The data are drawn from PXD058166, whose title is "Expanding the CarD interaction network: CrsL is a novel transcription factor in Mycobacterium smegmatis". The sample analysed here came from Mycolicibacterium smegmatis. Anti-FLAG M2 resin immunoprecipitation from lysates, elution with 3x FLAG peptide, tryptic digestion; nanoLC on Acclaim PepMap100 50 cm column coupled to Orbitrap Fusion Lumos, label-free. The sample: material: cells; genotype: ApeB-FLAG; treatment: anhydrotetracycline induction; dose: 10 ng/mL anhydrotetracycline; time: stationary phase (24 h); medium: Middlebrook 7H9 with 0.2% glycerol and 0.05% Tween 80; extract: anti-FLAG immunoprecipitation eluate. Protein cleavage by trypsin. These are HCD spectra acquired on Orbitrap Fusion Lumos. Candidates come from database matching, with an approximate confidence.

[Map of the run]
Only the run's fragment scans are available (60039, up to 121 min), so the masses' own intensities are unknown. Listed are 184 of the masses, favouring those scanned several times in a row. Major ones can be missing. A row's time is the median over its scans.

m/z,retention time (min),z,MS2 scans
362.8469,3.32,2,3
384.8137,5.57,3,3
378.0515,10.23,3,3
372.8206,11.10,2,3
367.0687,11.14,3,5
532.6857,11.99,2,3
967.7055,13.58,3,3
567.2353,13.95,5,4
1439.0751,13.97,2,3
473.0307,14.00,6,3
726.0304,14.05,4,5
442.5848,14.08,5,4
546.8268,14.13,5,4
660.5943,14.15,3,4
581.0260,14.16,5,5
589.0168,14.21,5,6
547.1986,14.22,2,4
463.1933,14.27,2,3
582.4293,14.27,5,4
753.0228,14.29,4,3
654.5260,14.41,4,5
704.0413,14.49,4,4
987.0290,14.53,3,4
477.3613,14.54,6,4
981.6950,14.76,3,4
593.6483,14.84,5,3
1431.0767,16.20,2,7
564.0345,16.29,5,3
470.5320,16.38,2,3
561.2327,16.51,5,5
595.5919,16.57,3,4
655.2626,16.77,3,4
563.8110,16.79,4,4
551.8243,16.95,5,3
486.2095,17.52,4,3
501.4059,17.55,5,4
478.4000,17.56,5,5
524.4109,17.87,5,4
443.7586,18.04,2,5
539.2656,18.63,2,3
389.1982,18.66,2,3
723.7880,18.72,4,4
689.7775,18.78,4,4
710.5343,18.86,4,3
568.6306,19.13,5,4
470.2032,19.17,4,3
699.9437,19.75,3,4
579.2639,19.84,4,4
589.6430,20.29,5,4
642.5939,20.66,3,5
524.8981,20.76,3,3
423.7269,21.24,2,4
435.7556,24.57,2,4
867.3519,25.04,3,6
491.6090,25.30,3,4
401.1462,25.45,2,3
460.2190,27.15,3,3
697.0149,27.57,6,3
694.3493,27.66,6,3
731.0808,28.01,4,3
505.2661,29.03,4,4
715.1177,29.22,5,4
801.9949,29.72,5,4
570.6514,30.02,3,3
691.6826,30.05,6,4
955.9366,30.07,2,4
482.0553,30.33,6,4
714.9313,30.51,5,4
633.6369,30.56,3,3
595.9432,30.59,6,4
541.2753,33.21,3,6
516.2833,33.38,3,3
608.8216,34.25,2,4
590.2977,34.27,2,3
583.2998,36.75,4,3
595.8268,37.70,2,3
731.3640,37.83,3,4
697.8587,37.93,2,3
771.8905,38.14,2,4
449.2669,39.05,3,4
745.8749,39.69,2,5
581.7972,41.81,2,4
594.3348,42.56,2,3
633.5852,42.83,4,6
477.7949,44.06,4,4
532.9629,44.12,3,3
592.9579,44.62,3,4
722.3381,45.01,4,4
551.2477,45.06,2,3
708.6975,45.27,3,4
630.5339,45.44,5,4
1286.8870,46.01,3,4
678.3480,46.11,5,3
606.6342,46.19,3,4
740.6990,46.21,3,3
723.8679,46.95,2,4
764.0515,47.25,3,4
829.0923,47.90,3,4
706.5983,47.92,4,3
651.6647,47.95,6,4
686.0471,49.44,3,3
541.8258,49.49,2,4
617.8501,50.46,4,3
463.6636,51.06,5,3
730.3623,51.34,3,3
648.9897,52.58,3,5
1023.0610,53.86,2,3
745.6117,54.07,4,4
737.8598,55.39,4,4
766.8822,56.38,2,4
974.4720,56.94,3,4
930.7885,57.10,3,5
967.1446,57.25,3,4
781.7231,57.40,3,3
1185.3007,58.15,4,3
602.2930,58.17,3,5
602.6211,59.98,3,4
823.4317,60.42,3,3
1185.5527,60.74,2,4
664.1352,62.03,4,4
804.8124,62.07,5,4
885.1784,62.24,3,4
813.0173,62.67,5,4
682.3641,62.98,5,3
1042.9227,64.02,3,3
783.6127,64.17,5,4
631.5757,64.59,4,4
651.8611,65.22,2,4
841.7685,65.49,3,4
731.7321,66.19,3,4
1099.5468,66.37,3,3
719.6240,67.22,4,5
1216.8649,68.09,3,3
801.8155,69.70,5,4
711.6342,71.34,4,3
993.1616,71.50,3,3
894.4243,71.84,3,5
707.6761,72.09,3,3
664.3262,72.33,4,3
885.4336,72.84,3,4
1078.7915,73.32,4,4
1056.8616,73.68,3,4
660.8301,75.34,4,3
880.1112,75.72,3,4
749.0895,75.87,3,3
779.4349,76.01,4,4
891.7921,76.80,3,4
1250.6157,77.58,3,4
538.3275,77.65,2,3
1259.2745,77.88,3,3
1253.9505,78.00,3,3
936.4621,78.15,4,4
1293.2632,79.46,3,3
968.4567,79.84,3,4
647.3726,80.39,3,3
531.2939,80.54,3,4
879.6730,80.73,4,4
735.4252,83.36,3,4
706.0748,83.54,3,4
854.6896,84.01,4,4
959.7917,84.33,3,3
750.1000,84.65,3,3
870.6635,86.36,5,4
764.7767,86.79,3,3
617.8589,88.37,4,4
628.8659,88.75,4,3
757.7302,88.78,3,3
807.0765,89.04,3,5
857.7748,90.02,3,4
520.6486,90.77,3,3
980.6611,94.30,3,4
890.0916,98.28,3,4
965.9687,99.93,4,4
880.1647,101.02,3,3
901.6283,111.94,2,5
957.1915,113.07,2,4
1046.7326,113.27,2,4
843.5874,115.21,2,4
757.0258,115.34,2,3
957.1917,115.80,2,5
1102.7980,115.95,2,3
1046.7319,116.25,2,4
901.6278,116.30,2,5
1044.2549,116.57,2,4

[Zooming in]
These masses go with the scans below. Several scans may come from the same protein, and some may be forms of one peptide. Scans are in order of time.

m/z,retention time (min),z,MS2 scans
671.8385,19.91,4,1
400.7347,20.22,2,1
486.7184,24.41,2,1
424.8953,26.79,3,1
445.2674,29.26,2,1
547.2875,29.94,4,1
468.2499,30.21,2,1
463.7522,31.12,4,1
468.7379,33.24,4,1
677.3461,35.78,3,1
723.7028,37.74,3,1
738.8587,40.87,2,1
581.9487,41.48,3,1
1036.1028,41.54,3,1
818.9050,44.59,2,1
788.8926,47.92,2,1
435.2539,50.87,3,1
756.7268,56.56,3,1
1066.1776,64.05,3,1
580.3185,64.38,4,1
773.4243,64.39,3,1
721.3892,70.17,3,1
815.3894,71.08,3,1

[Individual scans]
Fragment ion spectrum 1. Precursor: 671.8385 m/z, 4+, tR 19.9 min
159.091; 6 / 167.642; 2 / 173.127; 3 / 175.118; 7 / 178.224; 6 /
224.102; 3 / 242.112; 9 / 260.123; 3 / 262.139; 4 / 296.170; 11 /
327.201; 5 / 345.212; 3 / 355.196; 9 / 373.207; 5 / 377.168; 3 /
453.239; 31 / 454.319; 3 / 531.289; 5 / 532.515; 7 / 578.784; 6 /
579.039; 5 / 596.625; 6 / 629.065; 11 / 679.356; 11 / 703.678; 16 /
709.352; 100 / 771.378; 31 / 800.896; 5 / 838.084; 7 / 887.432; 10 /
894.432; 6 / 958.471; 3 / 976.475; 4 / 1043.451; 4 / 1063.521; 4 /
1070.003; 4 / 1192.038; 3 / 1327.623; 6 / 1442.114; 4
Top hit: ATSLWPNKGEQDQRPAQGEPYRR, probability 0.90
From: Cholesterol oxidase (MSMEG_1604, A0QSU5)
Fragment assignments:
* 159.091 = imm(W)
* 175.118 = y1
* 242.112 = b3-H2O
* 260.123 = b3
* 296.170 = y4(2+)
* 345.212 = a4
* 355.196 = b4-H2O
* 373.207 = b4
* 679.356 = y11(2+)
* 709.352 = y18(3+)
* 771.378 = y19(3+)
* 800.896 = y13(2+)
* 838.084 = y21(3+)
* 1063.521 = y18(2+)
* 1327.623 = b12

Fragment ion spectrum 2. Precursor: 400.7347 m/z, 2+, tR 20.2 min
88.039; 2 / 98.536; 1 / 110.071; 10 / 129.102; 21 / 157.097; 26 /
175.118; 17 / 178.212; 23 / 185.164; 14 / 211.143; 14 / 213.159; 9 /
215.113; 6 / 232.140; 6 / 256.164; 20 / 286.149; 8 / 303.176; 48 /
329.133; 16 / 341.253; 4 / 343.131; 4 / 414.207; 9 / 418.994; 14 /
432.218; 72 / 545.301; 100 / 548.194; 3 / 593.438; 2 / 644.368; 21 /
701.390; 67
Top hit: VGVLEAGR, probability 0.99
From: Cholesterol oxidase (MSMEG_1604, A0QSU5)
Fragment assignments:
* 129.102 = a2
* 157.097 = b2
* 175.118 = y1
* 185.164 = internal VL-CO
* 213.159 = internal VL
* 215.113 = y2-NH3
* 232.140 = y2
* 256.164 = b3
* 286.149 = y3-NH3
* 303.176 = y3
* 414.207 = y4-H2O
* 432.218 = y4
* 545.301 = y5
* 644.368 = y6
* 701.390 = y7

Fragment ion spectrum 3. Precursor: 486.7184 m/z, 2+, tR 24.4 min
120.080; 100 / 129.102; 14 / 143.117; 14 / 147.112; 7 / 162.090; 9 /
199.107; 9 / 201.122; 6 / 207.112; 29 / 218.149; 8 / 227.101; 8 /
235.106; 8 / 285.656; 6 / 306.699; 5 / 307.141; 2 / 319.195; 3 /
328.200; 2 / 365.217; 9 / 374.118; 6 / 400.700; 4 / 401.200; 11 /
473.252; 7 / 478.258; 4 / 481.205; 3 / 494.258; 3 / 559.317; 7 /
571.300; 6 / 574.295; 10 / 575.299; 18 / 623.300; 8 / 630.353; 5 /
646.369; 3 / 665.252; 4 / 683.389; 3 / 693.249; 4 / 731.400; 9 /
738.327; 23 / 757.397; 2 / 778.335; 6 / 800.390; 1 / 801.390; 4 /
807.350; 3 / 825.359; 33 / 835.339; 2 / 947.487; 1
Top hit: FSDEEFAK, probability 0.99
From: Cholesterol oxidase (MSMEG_1604, A0QSU5)
Fragment assignments:
* 120.080 = imm(F)
* 129.102 = y1-H2O
* 147.112 = y1
* 201.122 = y2-NH3
* 207.112 = a2
* 218.149 = y2
* 235.106 = b2
* 365.217 = y3
* 374.118 = internal DEE
* 494.258 = y4
* 623.300 = y5
* 738.327 = y6
* 807.350 = y7-H2O
* 825.359 = y7

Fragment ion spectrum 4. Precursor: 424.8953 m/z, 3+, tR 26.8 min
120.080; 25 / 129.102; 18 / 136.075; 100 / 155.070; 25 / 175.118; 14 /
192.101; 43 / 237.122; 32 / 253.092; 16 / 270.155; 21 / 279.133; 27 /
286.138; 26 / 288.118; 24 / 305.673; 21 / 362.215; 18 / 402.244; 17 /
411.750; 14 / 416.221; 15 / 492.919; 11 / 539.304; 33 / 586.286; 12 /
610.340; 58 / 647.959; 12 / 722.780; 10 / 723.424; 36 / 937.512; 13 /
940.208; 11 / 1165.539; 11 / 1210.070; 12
Top hit: YTADVIAHINR, probability 0.99
From: Transcriptional regulator, putative (MSMEG_3360, A0QXM9)
Fragment assignments:
* 136.075 = imm(Y)
* 175.118 = y1
* 237.122 = a2
* 270.155 = y4(2+)
* 286.138 = internal ADV
* 288.118 = internal TAD
* 305.673 = y5(2+)
* 362.215 = y6(2+)
* 402.244 = y3
* 411.750 = y7(2+)
* 539.304 = y4
* 610.340 = y5
* 723.424 = y6
* 937.512 = y8

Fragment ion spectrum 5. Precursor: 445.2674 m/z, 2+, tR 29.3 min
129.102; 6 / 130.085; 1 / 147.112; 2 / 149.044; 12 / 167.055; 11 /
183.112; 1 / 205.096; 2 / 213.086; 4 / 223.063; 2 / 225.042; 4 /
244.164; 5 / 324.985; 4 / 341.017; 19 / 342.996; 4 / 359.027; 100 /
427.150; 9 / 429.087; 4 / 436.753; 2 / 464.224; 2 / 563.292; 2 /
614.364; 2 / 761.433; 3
Top hit: KFLWAPK, probability 0.90
From: Cholesterol oxidase (MSMEG_1604, A0QSU5)
Fragment assignments:
* 129.102 = y1-H2O
* 130.085 = y1-NH3
* 147.112 = y1
* 244.164 = y2
* 436.753 = precursor-NH3(2+)
* 614.364 = y5
* 761.433 = y6

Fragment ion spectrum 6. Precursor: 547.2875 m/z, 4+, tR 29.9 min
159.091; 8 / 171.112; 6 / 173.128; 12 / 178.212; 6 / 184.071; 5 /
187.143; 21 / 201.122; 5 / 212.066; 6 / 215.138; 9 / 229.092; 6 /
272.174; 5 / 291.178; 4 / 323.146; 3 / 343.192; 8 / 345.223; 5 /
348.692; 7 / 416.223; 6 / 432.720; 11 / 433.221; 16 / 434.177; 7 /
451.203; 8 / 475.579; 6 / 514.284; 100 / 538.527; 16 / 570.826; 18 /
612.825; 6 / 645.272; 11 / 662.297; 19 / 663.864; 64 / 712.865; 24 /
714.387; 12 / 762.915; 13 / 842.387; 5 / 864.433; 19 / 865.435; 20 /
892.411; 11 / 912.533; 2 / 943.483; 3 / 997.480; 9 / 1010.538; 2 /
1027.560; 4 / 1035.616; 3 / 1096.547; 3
Top hit: QGHGAPNPTWIPVGNEVTRR, probability 0.90
From: Cholesterol oxidase (MSMEG_1604, A0QSU5)
Fragment assignments:
* 159.091 = imm(W)
* 173.128 = internal VT-CO
* 201.122 = internal VT
* 323.146 = b3
* 343.192 = y9(3+)
* 416.223 = y7(2+)
* 434.177 = b5-NH3
* 451.203 = b5
* 514.284 = y9(2+)
* 570.826 = y10(2+)
* 645.272 = b7-NH3
* 662.297 = b7
* 663.864 = y11(2+)
* 714.387 = y12(2+)
* 762.915 = y13(2+)
* 842.387 = b9-H2O
* 1010.538 = y9-NH3
* 1027.560 = y9

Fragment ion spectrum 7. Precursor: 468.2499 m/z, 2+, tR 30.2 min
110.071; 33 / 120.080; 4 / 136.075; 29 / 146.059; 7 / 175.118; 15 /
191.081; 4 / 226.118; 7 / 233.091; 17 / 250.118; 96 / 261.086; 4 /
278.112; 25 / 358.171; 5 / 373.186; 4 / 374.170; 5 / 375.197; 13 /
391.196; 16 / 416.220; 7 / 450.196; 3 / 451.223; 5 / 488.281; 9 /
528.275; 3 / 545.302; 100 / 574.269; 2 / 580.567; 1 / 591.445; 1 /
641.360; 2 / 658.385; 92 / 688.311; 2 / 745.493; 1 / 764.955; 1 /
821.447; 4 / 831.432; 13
Top hit: NYLGLAER, probability 0.99
From: Cholesterol oxidase (MSMEG_1604, A0QSU5)
Fragment assignments:
* 136.075 = imm(Y)
* 175.118 = y1
* 250.118 = a2
* 261.086 = b2-NH3
* 278.112 = b2
* 358.171 = y3-NH3
* 373.186 = b3-H2O
* 374.170 = b3-NH3
* 375.197 = y3
* 391.196 = b3
* 488.281 = y4
* 528.275 = y5-NH3
* 545.302 = y5
* 641.360 = y6-NH3
* 658.385 = y6
* 821.447 = y7

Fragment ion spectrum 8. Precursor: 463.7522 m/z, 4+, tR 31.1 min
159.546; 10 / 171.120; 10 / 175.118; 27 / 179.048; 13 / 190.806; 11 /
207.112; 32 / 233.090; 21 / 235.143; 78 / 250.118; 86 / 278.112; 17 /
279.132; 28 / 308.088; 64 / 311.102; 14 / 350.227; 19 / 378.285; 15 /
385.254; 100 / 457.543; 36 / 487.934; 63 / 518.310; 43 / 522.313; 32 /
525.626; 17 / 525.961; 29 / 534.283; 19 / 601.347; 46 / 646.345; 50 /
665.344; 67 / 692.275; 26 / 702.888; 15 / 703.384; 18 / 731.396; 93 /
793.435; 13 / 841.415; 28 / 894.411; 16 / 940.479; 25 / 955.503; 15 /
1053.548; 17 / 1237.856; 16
Top hit: NYLGLAERGGAEVHPLR, probability 0.90
From: Cholesterol oxidase (MSMEG_1604, A0QSU5)
Fragment assignments:
* 175.118 = y1
* 250.118 = a2
* 278.112 = b2
* 385.254 = y3
* 487.934 = y14(3+)
* 522.313 = y4
* 525.626 = y15(3+)
* 525.961 = y15(3+) isotope
* 646.345 = y12(2+)
* 702.888 = y13(2+)
* 703.384 = y13(2+) isotope
* 731.396 = y14(2+)

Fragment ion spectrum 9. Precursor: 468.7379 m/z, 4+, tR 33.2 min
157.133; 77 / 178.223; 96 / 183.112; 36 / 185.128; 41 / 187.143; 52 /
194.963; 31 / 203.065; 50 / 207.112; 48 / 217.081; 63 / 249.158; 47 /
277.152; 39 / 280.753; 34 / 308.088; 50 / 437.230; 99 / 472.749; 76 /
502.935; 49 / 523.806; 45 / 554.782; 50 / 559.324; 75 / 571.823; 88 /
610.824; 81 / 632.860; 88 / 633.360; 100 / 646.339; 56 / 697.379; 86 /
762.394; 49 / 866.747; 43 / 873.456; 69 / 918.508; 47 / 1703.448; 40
Top hit: FSDEEFAKTSWQLRK, probability 0.90
From: Cholesterol oxidase (MSMEG_1604, A0QSU5)
Fragment assignments:
* 207.112 = a2
* 523.806 = y8(2+)
* 559.324 = y9(2+)
* 632.860 = y10(2+)
* 633.360 = y10(2+) isotope
* 697.379 = y11(2+)
* 918.508 = y7

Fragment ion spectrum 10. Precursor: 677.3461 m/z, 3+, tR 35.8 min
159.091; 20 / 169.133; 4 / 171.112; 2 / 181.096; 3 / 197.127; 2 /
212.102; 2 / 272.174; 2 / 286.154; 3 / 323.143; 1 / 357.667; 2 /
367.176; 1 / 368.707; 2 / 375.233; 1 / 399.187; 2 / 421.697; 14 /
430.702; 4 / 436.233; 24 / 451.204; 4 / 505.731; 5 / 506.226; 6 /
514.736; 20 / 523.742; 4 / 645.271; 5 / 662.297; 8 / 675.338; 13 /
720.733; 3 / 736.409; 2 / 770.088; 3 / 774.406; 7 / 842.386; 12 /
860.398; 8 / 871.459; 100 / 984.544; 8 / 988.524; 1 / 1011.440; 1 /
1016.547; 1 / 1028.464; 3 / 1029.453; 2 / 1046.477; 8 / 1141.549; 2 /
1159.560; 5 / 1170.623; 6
Compared with scan 6, this peptide measures about 156.10 Da lighter. The peaks in common include scan 6's b3, b5 and b7. Moved by the same mass, divided by the ion's charge: scan 6's y9 to 871.459 (y8 here), y9(2+) to 436.233 (y8(2+) here).
Top hit: QGHGAPNPTWIPVGNEVTR, probability 0.99
From: Cholesterol oxidase (MSMEG_1604, A0QSU5)
Fragment assignments:
* 159.091 = imm(W)
* 169.133 = internal PV-CO
* 197.127 = internal PV
* 212.102 = internal PN
* 323.143 = b3
* 375.233 = y3
* 421.697 = b9-H2O(2+)
* 430.702 = b9(2+)
* 436.233 = y8(2+)
* 451.204 = b5
* 514.736 = b10-H2O(2+)
* 523.742 = b10(2+)
* 645.271 = b7-NH3
* 662.297 = b7
* 675.338 = y6
* 774.406 = y7
* 842.386 = b9-H2O
* 860.398 = b9
* 871.459 = y8
* 984.544 = y9
* 1028.464 = b10-H2O
* 1029.453 = b10-NH3
* 1046.477 = b10
* 1141.549 = b11-H2O
* 1159.560 = b11
* 1170.623 = y10

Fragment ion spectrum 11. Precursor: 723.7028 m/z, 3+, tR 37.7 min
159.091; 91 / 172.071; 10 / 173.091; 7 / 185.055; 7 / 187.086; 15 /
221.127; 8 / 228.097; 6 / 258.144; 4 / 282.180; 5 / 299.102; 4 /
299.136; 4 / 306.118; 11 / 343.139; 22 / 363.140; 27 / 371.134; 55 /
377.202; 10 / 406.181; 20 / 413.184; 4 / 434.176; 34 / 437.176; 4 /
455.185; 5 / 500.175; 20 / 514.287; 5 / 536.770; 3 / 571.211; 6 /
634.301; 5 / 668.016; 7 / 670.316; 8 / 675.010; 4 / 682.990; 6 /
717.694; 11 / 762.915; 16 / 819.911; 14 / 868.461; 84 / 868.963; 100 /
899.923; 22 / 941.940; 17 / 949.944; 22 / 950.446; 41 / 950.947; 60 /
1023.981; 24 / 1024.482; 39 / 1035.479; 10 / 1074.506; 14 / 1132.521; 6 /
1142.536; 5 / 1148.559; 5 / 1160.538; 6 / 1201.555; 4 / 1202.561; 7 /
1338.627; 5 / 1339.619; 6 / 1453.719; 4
Compared with scan 6, this peptide measures about 17.03 Da lighter. Shared peaks include that scan's y9(2+) and y13(2+). Moved by the same mass: that scan's b3 to 306.118, b5 to 434.176.
Top hit: [Gln->pyro-Glu]-QGHGAPNPTWIPVGNEVTRR, probability 0.90
From: Cholesterol oxidase (MSMEG_1604, A0QSU5)
Fragment assignments:
* 159.091 = imm(W)
* 306.118 = b3
* 363.140 = b4
* 406.181 = a5
* 413.184 = b9-H2O(2+)
* 434.176 = b5
* 514.287 = y9(2+)
* 717.694 = precursor-H2O(3+)
* 762.915 = y13(2+)
* 868.461 = y15(2+)
* 868.963 = y15(2+) isotope
* 1142.536 = b11

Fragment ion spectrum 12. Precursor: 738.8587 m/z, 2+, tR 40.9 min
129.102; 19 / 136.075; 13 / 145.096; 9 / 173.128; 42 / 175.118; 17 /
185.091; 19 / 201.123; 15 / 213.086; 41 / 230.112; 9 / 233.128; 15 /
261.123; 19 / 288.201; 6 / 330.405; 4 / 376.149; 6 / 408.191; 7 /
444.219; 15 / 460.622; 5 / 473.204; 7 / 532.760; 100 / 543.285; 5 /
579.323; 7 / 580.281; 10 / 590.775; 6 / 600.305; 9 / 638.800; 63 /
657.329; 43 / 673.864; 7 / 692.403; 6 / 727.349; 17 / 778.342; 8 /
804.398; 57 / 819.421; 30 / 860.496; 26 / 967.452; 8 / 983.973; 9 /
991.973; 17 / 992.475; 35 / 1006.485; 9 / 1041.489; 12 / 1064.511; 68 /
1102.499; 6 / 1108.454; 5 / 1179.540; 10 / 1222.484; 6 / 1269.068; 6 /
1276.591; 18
Top hit: TVPDPYFGGVGPDR, probability 0.99
From: Cholesterol oxidase (MSMEG_1604, A0QSU5)
Fragment assignments:
* 136.075 = imm(Y)
* 173.128 = a2
* 175.118 = y1
* 185.091 = internal PD-CO
* 201.123 = b2
* 213.086 = internal PD
* 233.128 = internal PY-CO
* 261.123 = internal PY
* 376.149 = internal DPY
* 408.191 = internal PYF
* 444.219 = y4
* 473.204 = internal PDPY
* 532.760 = y10(2+)
* 543.285 = y5
* 600.305 = y6
* 638.800 = y12(2+)
* 657.329 = y7
* 804.398 = y8
* 967.452 = y9
* 1064.511 = y10
* 1179.540 = y11
* 1276.591 = y12

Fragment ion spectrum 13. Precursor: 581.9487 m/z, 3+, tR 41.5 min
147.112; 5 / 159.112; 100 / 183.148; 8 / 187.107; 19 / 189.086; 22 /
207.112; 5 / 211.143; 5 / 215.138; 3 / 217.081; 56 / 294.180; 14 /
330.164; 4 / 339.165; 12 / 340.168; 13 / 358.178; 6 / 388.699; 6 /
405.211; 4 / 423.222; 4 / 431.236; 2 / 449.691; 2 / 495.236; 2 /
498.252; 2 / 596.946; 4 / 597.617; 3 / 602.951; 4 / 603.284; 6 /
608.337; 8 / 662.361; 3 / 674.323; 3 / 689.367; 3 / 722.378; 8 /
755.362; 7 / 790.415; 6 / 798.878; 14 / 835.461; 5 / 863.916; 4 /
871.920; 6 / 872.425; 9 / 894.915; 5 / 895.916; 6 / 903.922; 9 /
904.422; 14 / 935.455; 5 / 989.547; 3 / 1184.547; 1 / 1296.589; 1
Top hit: FSDEEFAKTSWQLR, probability 0.90
From: Cholesterol oxidase (MSMEG_1604, A0QSU5)
Fragment assignments:
* 207.112 = a2
* 689.367 = y5
* 755.362 = y12(2+)
* 790.415 = y6
* 798.878 = y13(2+)
* 989.547 = y8

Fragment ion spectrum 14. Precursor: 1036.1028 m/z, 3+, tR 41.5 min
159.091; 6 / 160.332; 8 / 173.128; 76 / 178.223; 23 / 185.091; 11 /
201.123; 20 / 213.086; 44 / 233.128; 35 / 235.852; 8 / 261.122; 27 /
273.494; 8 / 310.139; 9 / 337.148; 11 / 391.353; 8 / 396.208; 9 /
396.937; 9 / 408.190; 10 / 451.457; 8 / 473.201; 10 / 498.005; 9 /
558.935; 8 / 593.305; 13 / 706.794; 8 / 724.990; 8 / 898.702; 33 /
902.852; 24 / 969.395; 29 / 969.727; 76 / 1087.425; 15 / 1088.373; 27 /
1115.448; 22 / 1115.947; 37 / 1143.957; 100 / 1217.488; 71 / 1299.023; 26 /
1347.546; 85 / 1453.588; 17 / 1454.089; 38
Compared with scan 12, this peptide measures about 1629.58 Da heavier. Recurring here: that scan's b2. Shifted by that mass, divided by the ion's charge: that scan's y10(2+) to 1347.546 (y24(2+) here), y12(2+) to 1453.588 (y26(2+) here).
Top hit: TVPDPYFGGVGPDRTGC[Carbamidomethyl]IEC[Carbamidomethyl]GSC[Carbamidomethyl]MTGC[Carbamidomethyl]R, probability 0.90
From: Cholesterol oxidase (MSMEG_1604, A0QSU5)
Fragment assignments:
* 173.128 = a2
* 185.091 = internal PD-CO
* 201.123 = b2
* 213.086 = internal PD
* 233.128 = internal PY-CO
* 261.122 = internal PY
* 310.139 = internal PDP
* 408.190 = internal PYF
* 473.201 = internal PDPY
* 902.852 = y15(2+)
* 969.395 = y26(3+)
* 969.727 = y26(3+) isotope
* 1088.373 = y9
* 1115.448 = y20(2+)
* 1115.947 = y20(2+) isotope
* 1143.957 = y21(2+)
* 1217.488 = y22(2+)
* 1299.023 = y23(2+)
* 1347.546 = y24(2+)
* 1453.588 = y26(2+)
* 1454.089 = y26(2+) isotope

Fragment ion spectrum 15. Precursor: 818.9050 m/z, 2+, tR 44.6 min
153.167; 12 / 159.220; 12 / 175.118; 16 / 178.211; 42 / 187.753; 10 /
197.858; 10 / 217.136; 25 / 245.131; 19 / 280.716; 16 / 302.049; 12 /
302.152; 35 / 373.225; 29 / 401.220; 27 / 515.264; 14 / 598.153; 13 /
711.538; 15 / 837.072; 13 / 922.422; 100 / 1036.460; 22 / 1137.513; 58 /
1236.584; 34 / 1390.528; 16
Top hit: MLGVVTNPTFTDADR, probability 0.99
From: Cholesterol oxidase (MSMEG_1604, A0QSU5)
Fragment assignments:
* 175.118 = y1
* 217.136 = a2
* 245.131 = b2
* 302.152 = b3
* 373.225 = a4
* 401.220 = b4
* 922.422 = y8
* 1036.460 = y9
* 1137.513 = y10
* 1236.584 = y11

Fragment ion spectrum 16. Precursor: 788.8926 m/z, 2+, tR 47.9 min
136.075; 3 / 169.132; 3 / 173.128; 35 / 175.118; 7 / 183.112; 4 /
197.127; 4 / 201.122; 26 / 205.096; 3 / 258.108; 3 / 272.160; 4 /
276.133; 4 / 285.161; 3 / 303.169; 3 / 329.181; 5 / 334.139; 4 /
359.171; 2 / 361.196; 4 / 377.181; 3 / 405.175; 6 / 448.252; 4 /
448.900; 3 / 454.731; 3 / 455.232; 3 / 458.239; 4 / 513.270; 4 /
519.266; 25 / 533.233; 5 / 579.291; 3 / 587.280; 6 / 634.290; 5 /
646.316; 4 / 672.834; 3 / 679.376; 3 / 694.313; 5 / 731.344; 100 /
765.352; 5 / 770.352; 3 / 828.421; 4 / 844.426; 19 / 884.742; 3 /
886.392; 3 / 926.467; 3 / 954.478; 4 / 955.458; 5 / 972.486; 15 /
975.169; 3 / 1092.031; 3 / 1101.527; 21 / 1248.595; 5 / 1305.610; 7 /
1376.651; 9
Top hit: TVAGFEQLPDGTWR, probability 0.99
From: Cholesterol oxidase (MSMEG_1604, A0QSU5)
Fragment assignments:
* 173.128 = a2
* 175.118 = y1
* 183.112 = b2-H2O
* 201.122 = b2
* 205.096 = internal GF
* 258.108 = internal EQ
* 272.160 = b3
* 276.133 = internal AGF
* 329.181 = b4
* 334.139 = internal GFE
* 361.196 = y2
* 405.175 = internal FEQ
* 458.239 = b5-H2O
* 519.266 = y4
* 587.280 = b6-H2O
* 634.290 = y5
* 731.344 = y6
* 828.421 = b8-H2O
* 844.426 = y7
* 954.478 = y8-H2O
* 955.458 = y8-NH3
* 972.486 = y8
* 1101.527 = y9
* 1248.595 = y10
* 1305.610 = y11
* 1376.651 = y12

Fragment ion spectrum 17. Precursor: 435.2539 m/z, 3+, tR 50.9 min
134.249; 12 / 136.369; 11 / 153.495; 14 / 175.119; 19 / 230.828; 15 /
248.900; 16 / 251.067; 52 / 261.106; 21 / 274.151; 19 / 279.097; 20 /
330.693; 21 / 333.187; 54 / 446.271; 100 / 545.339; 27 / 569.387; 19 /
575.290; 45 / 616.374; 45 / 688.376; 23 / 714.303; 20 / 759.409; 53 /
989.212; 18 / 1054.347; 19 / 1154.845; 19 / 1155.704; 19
Top hit: GFRDVIAVLSAR, probability 0.99
From: Transcriptional regulator, putative (MSMEG_3360, A0QXM9)
Fragment assignments:
* 175.119 = y1
* 333.187 = y3
* 446.271 = y4
* 545.339 = y5
* 575.290 = b5
* 616.374 = y6
* 688.376 = b6
* 759.409 = b7

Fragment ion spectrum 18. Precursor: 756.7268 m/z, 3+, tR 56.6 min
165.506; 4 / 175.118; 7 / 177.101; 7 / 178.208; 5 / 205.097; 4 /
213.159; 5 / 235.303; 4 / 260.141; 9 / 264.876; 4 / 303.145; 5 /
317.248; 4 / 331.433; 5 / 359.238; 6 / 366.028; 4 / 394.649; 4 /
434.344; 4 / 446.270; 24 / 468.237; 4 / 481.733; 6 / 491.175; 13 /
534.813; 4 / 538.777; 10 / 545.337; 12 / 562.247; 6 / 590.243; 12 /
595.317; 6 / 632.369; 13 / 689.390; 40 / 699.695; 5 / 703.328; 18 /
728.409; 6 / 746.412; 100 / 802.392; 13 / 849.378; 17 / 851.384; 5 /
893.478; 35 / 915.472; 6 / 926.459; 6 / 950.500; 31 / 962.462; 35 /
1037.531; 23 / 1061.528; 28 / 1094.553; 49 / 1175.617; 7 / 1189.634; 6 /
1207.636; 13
Top hit: MKPDYDVLVIGSGFGGSVSALR, probability 0.99
From: Cholesterol oxidase (MSMEG_1604, A0QSU5)
Fragment assignments:
* 175.118 = y1
* 177.101 = internal GF-CO
* 205.097 = internal GF
* 213.159 = internal VL
* 260.141 = b2
* 359.238 = y3
* 446.270 = y4
* 481.733 = b8(2+)
* 491.175 = internal PDYD
* 538.777 = y12-H2O(2+)
* 545.337 = y5
* 590.243 = internal PDYDV
* 595.317 = y13-H2O(2+)
* 632.369 = y6
* 689.390 = y7
* 703.328 = internal PDYDVL
* 746.412 = y8
* 849.378 = b7
* 893.478 = y9
* 950.500 = y10
* 962.462 = b8
* 1037.531 = y11
* 1061.528 = b9
* 1094.553 = y12
* 1189.634 = y13-H2O
* 1207.636 = y13

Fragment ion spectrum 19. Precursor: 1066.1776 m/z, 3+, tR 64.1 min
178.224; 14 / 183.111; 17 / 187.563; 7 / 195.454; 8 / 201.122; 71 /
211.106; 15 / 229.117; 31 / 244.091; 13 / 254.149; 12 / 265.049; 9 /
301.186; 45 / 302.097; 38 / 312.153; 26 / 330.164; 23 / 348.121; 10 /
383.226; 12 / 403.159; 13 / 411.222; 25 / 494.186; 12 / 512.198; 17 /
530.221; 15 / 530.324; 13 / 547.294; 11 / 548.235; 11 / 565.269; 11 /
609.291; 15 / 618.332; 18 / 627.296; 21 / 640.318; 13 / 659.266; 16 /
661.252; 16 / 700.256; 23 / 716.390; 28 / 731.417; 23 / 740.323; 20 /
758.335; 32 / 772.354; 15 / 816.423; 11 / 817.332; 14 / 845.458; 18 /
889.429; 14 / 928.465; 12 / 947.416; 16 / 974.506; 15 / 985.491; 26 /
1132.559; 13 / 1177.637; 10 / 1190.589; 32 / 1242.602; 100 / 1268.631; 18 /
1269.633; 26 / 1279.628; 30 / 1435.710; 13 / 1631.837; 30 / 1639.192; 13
Top hit: EVADDMGVGDTFVQTPVGVFFGPDGEKTPGK, probability 0.90
From: Cholesterol oxidase (MSMEG_1604, A0QSU5)
Fragment assignments:
* 201.122 = a2
* 211.106 = b2-H2O
* 229.117 = b2
* 254.149 = internal PVG
* 301.186 = y3
* 302.097 = internal ADD
* 512.198 = b5-H2O
* 530.324 = y5
* 640.318 = y12(2+)
* 661.252 = b6
* 700.256 = b7-H2O
* 716.390 = y7
* 816.423 = y16(2+)
* 817.332 = b8
* 928.465 = y9
* 985.491 = y10
* 1132.559 = y11
* 1190.589 = y23(2+)
* 1268.631 = y25(2+)
* 1279.628 = y12
* 1435.710 = y14
* 1631.837 = y16

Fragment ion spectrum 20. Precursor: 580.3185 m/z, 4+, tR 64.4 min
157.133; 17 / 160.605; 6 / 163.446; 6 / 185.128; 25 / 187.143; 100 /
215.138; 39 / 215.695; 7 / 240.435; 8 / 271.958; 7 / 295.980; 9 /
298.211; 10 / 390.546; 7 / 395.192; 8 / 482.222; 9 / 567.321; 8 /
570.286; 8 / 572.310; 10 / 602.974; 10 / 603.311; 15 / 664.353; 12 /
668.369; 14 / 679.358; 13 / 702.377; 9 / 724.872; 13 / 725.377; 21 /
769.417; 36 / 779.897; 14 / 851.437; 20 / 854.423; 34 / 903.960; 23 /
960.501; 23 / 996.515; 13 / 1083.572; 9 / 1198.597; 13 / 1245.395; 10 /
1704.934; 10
Top hit: TLIALVMQHLDNSITTYTKR, probability 0.99
From: Cholesterol oxidase (MSMEG_1604, A0QSU5)
Fragment assignments:
* 157.133 = internal IA-CO
* 185.128 = internal IA
* 187.143 = a2
* 215.138 = b2
* 298.211 = internal LIA
* 567.321 = y4
* 602.974 = y15(3+)
* 603.311 = y15(3+) isotope
* 664.353 = y17(3+)
* 668.369 = y5
* 724.872 = y12(2+)
* 725.377 = y12(2+) isotope
* 769.417 = y6
* 779.897 = y13-H2O(2+)
* 854.423 = y14(2+)
* 903.960 = y15(2+)
* 960.501 = y16(2+)
* 1083.572 = y9
* 1198.597 = y10

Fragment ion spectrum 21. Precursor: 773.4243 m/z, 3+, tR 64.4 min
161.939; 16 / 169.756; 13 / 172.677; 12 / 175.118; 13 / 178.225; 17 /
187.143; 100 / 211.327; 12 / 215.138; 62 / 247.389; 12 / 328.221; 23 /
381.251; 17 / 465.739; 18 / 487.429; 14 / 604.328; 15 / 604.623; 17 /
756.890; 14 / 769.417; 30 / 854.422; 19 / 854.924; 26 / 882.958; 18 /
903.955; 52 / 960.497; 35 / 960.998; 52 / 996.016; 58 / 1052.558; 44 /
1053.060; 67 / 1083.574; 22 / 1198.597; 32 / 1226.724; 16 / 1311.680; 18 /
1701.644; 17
Same neutral mass as scan 20, in a different charge state and at about the same time. The peaks in common include that scan's b2, y6, y9, y10, y14(2+), y15(2+) and y16(2+).
Top hit: TLIALVMQHLDNSITTYTKR, probability 0.99
From: Cholesterol oxidase (MSMEG_1604, A0QSU5)
Fragment assignments:
* 175.118 = y1
* 187.143 = a2
* 215.138 = b2
* 328.221 = b3
* 381.251 = b4-H2O
* 769.417 = y6
* 854.422 = y14(2+)
* 854.924 = y14(2+) isotope
* 903.955 = y15(2+)
* 960.497 = y16(2+)
* 960.998 = y16(2+) isotope
* 996.016 = y17(2+)
* 1052.558 = y18(2+)
* 1053.060 = y18(2+) isotope
* 1083.574 = y9
* 1198.597 = y10
* 1311.680 = y11

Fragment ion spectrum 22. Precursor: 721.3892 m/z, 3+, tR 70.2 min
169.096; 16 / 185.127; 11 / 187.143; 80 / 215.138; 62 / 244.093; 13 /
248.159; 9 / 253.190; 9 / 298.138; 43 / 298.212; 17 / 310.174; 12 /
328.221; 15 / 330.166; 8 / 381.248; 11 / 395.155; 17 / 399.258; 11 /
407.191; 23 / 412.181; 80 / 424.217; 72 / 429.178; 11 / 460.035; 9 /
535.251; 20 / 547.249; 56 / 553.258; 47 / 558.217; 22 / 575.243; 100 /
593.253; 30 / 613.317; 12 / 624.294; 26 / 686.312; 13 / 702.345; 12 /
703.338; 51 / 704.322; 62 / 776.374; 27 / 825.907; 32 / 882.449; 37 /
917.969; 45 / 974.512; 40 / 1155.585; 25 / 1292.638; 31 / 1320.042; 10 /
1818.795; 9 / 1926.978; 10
Compared with scan 20, the neutral mass is about 156.10 Da lighter. Recurring here: scan 20's b2. Shifted by that mass, divided by the ion's charge: scan 20's y6 to 613.317 (y5 here), y14(2+) to 776.374 (y13(2+) here), y15(2+) to 825.907 (y14(2+) here), y16(2+) to 882.449 (y15(2+) here).
Top hit: TLIALVMQHLDNSITTYTK, probability 0.99
From: Cholesterol oxidase (MSMEG_1604, A0QSU5)
Fragment assignments:
* 187.143 = a2
* 215.138 = b2
* 248.159 = y2
* 298.212 = internal LIA
* 328.221 = b3
* 381.248 = b4-H2O
* 399.258 = b4
* 613.317 = y5
* 702.345 = y12-NH3(2+)
* 776.374 = y13(2+)
* 825.907 = y14(2+)
* 882.449 = y15(2+)
* 917.969 = y16(2+)
* 974.512 = y17(2+)
* 1155.585 = y10
* 1292.638 = y11

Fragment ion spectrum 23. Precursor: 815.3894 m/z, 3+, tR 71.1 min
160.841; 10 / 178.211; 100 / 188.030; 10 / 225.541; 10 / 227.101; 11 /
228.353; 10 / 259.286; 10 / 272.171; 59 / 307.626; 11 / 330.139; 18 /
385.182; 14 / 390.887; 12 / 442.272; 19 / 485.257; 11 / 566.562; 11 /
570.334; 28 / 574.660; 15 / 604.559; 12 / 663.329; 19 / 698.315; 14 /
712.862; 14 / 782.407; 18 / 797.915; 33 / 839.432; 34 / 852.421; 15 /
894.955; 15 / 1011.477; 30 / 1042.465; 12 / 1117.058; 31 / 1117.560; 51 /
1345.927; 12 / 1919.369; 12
Top hit: GSNAMGLLQTLMTDGDGPDGAGIPR, probability 0.90
From: Cholesterol oxidase (MSMEG_1604, A0QSU5)
Fragment assignments:
* 272.171 = y2
* 330.139 = b4
* 442.272 = y4
* 570.334 = y6
* 782.407 = y8
* 839.432 = y9
* 1011.477 = y11

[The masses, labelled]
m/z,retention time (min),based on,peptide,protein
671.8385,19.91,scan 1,ATSLWPNKGEQDQRPAQGEPYRR,Cholesterol oxidase (A0QSU5)
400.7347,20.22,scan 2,VGVLEAGR,Cholesterol oxidase (A0QSU5)
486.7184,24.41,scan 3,FSDEEFAK,Cholesterol oxidase (A0QSU5)
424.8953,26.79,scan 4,YTADVIAHINR,"Transcriptional regulator, putative (A0QXM9)"
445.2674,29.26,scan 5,KFLWAPK,Cholesterol oxidase (A0QSU5)
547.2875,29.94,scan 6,QGHGAPNPTWIPVGNEVTRR,Cholesterol oxidase (A0QSU5)
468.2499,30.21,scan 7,NYLGLAER,Cholesterol oxidase (A0QSU5)
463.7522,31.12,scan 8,NYLGLAERGGAEVHPLR,Cholesterol oxidase (A0QSU5)
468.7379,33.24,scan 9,FSDEEFAKTSWQLRK,Cholesterol oxidase (A0QSU5)
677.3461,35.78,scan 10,QGHGAPNPTWIPVGNEVTR,Cholesterol oxidase (A0QSU5)
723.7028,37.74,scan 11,[Gln->pyro-Glu]-QGHGAPNPTWIPVGNEVTRR,Cholesterol oxidase (A0QSU5)
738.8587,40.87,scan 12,TVPDPYFGGVGPDR,Cholesterol oxidase (A0QSU5)
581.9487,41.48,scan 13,FSDEEFAKTSWQLR,Cholesterol oxidase (A0QSU5)
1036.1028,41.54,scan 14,TVPDPYFGGVGPDRTGC[Carbamidomethyl]IEC[Carbamidomethyl]GSC[Carbamidomethyl]MTGC[Carbamidomethyl]R,Cholesterol oxidase (A0QSU5)
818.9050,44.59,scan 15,MLGVVTNPTFTDADR,Cholesterol oxidase (A0QSU5)
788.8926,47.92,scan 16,TVAGFEQLPDGTWR,Cholesterol oxidase (A0QSU5)
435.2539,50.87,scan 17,GFRDVIAVLSAR,"Transcriptional regulator, putative (A0QXM9)"
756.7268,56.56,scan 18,MKPDYDVLVIGSGFGGSVSALR,Cholesterol oxidase (A0QSU5)
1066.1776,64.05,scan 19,EVADDMGVGDTFVQTPVGVFFGPDGEKTPGK,Cholesterol oxidase (A0QSU5)
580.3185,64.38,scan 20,TLIALVMQHLDNSITTYTKR,Cholesterol oxidase (A0QSU5)
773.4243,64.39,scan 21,TLIALVMQHLDNSITTYTKR,Cholesterol oxidase (A0QSU5)
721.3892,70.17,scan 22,TLIALVMQHLDNSITTYTK,Cholesterol oxidase (A0QSU5)
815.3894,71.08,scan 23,GSNAMGLLQTLMTDGDGPDGAGIPR,Cholesterol oxidase (A0QSU5)

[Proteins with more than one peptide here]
- Scans 1, 2, 3, 5, 6, 7, 8, 9, 10, 11, 12, 13, 14, 15, 16, 18, 19, 20, 21, 22 and 23: 19 peptides of Cholesterol oxidase (MSMEG_1604, A0QSU5). These scans cover residues 1-22, 30-37, 39-59, 126-140, 144-202, 212-242, 344-368, 396-415, 427-446 and 525-547 of its 578 residues.
- Scans 4 and 17: 2 peptides of Transcriptional regulator, putative (MSMEG_3360, A0QXM9). These scans cover residues 62-72 and 127-138 of its 195 residues.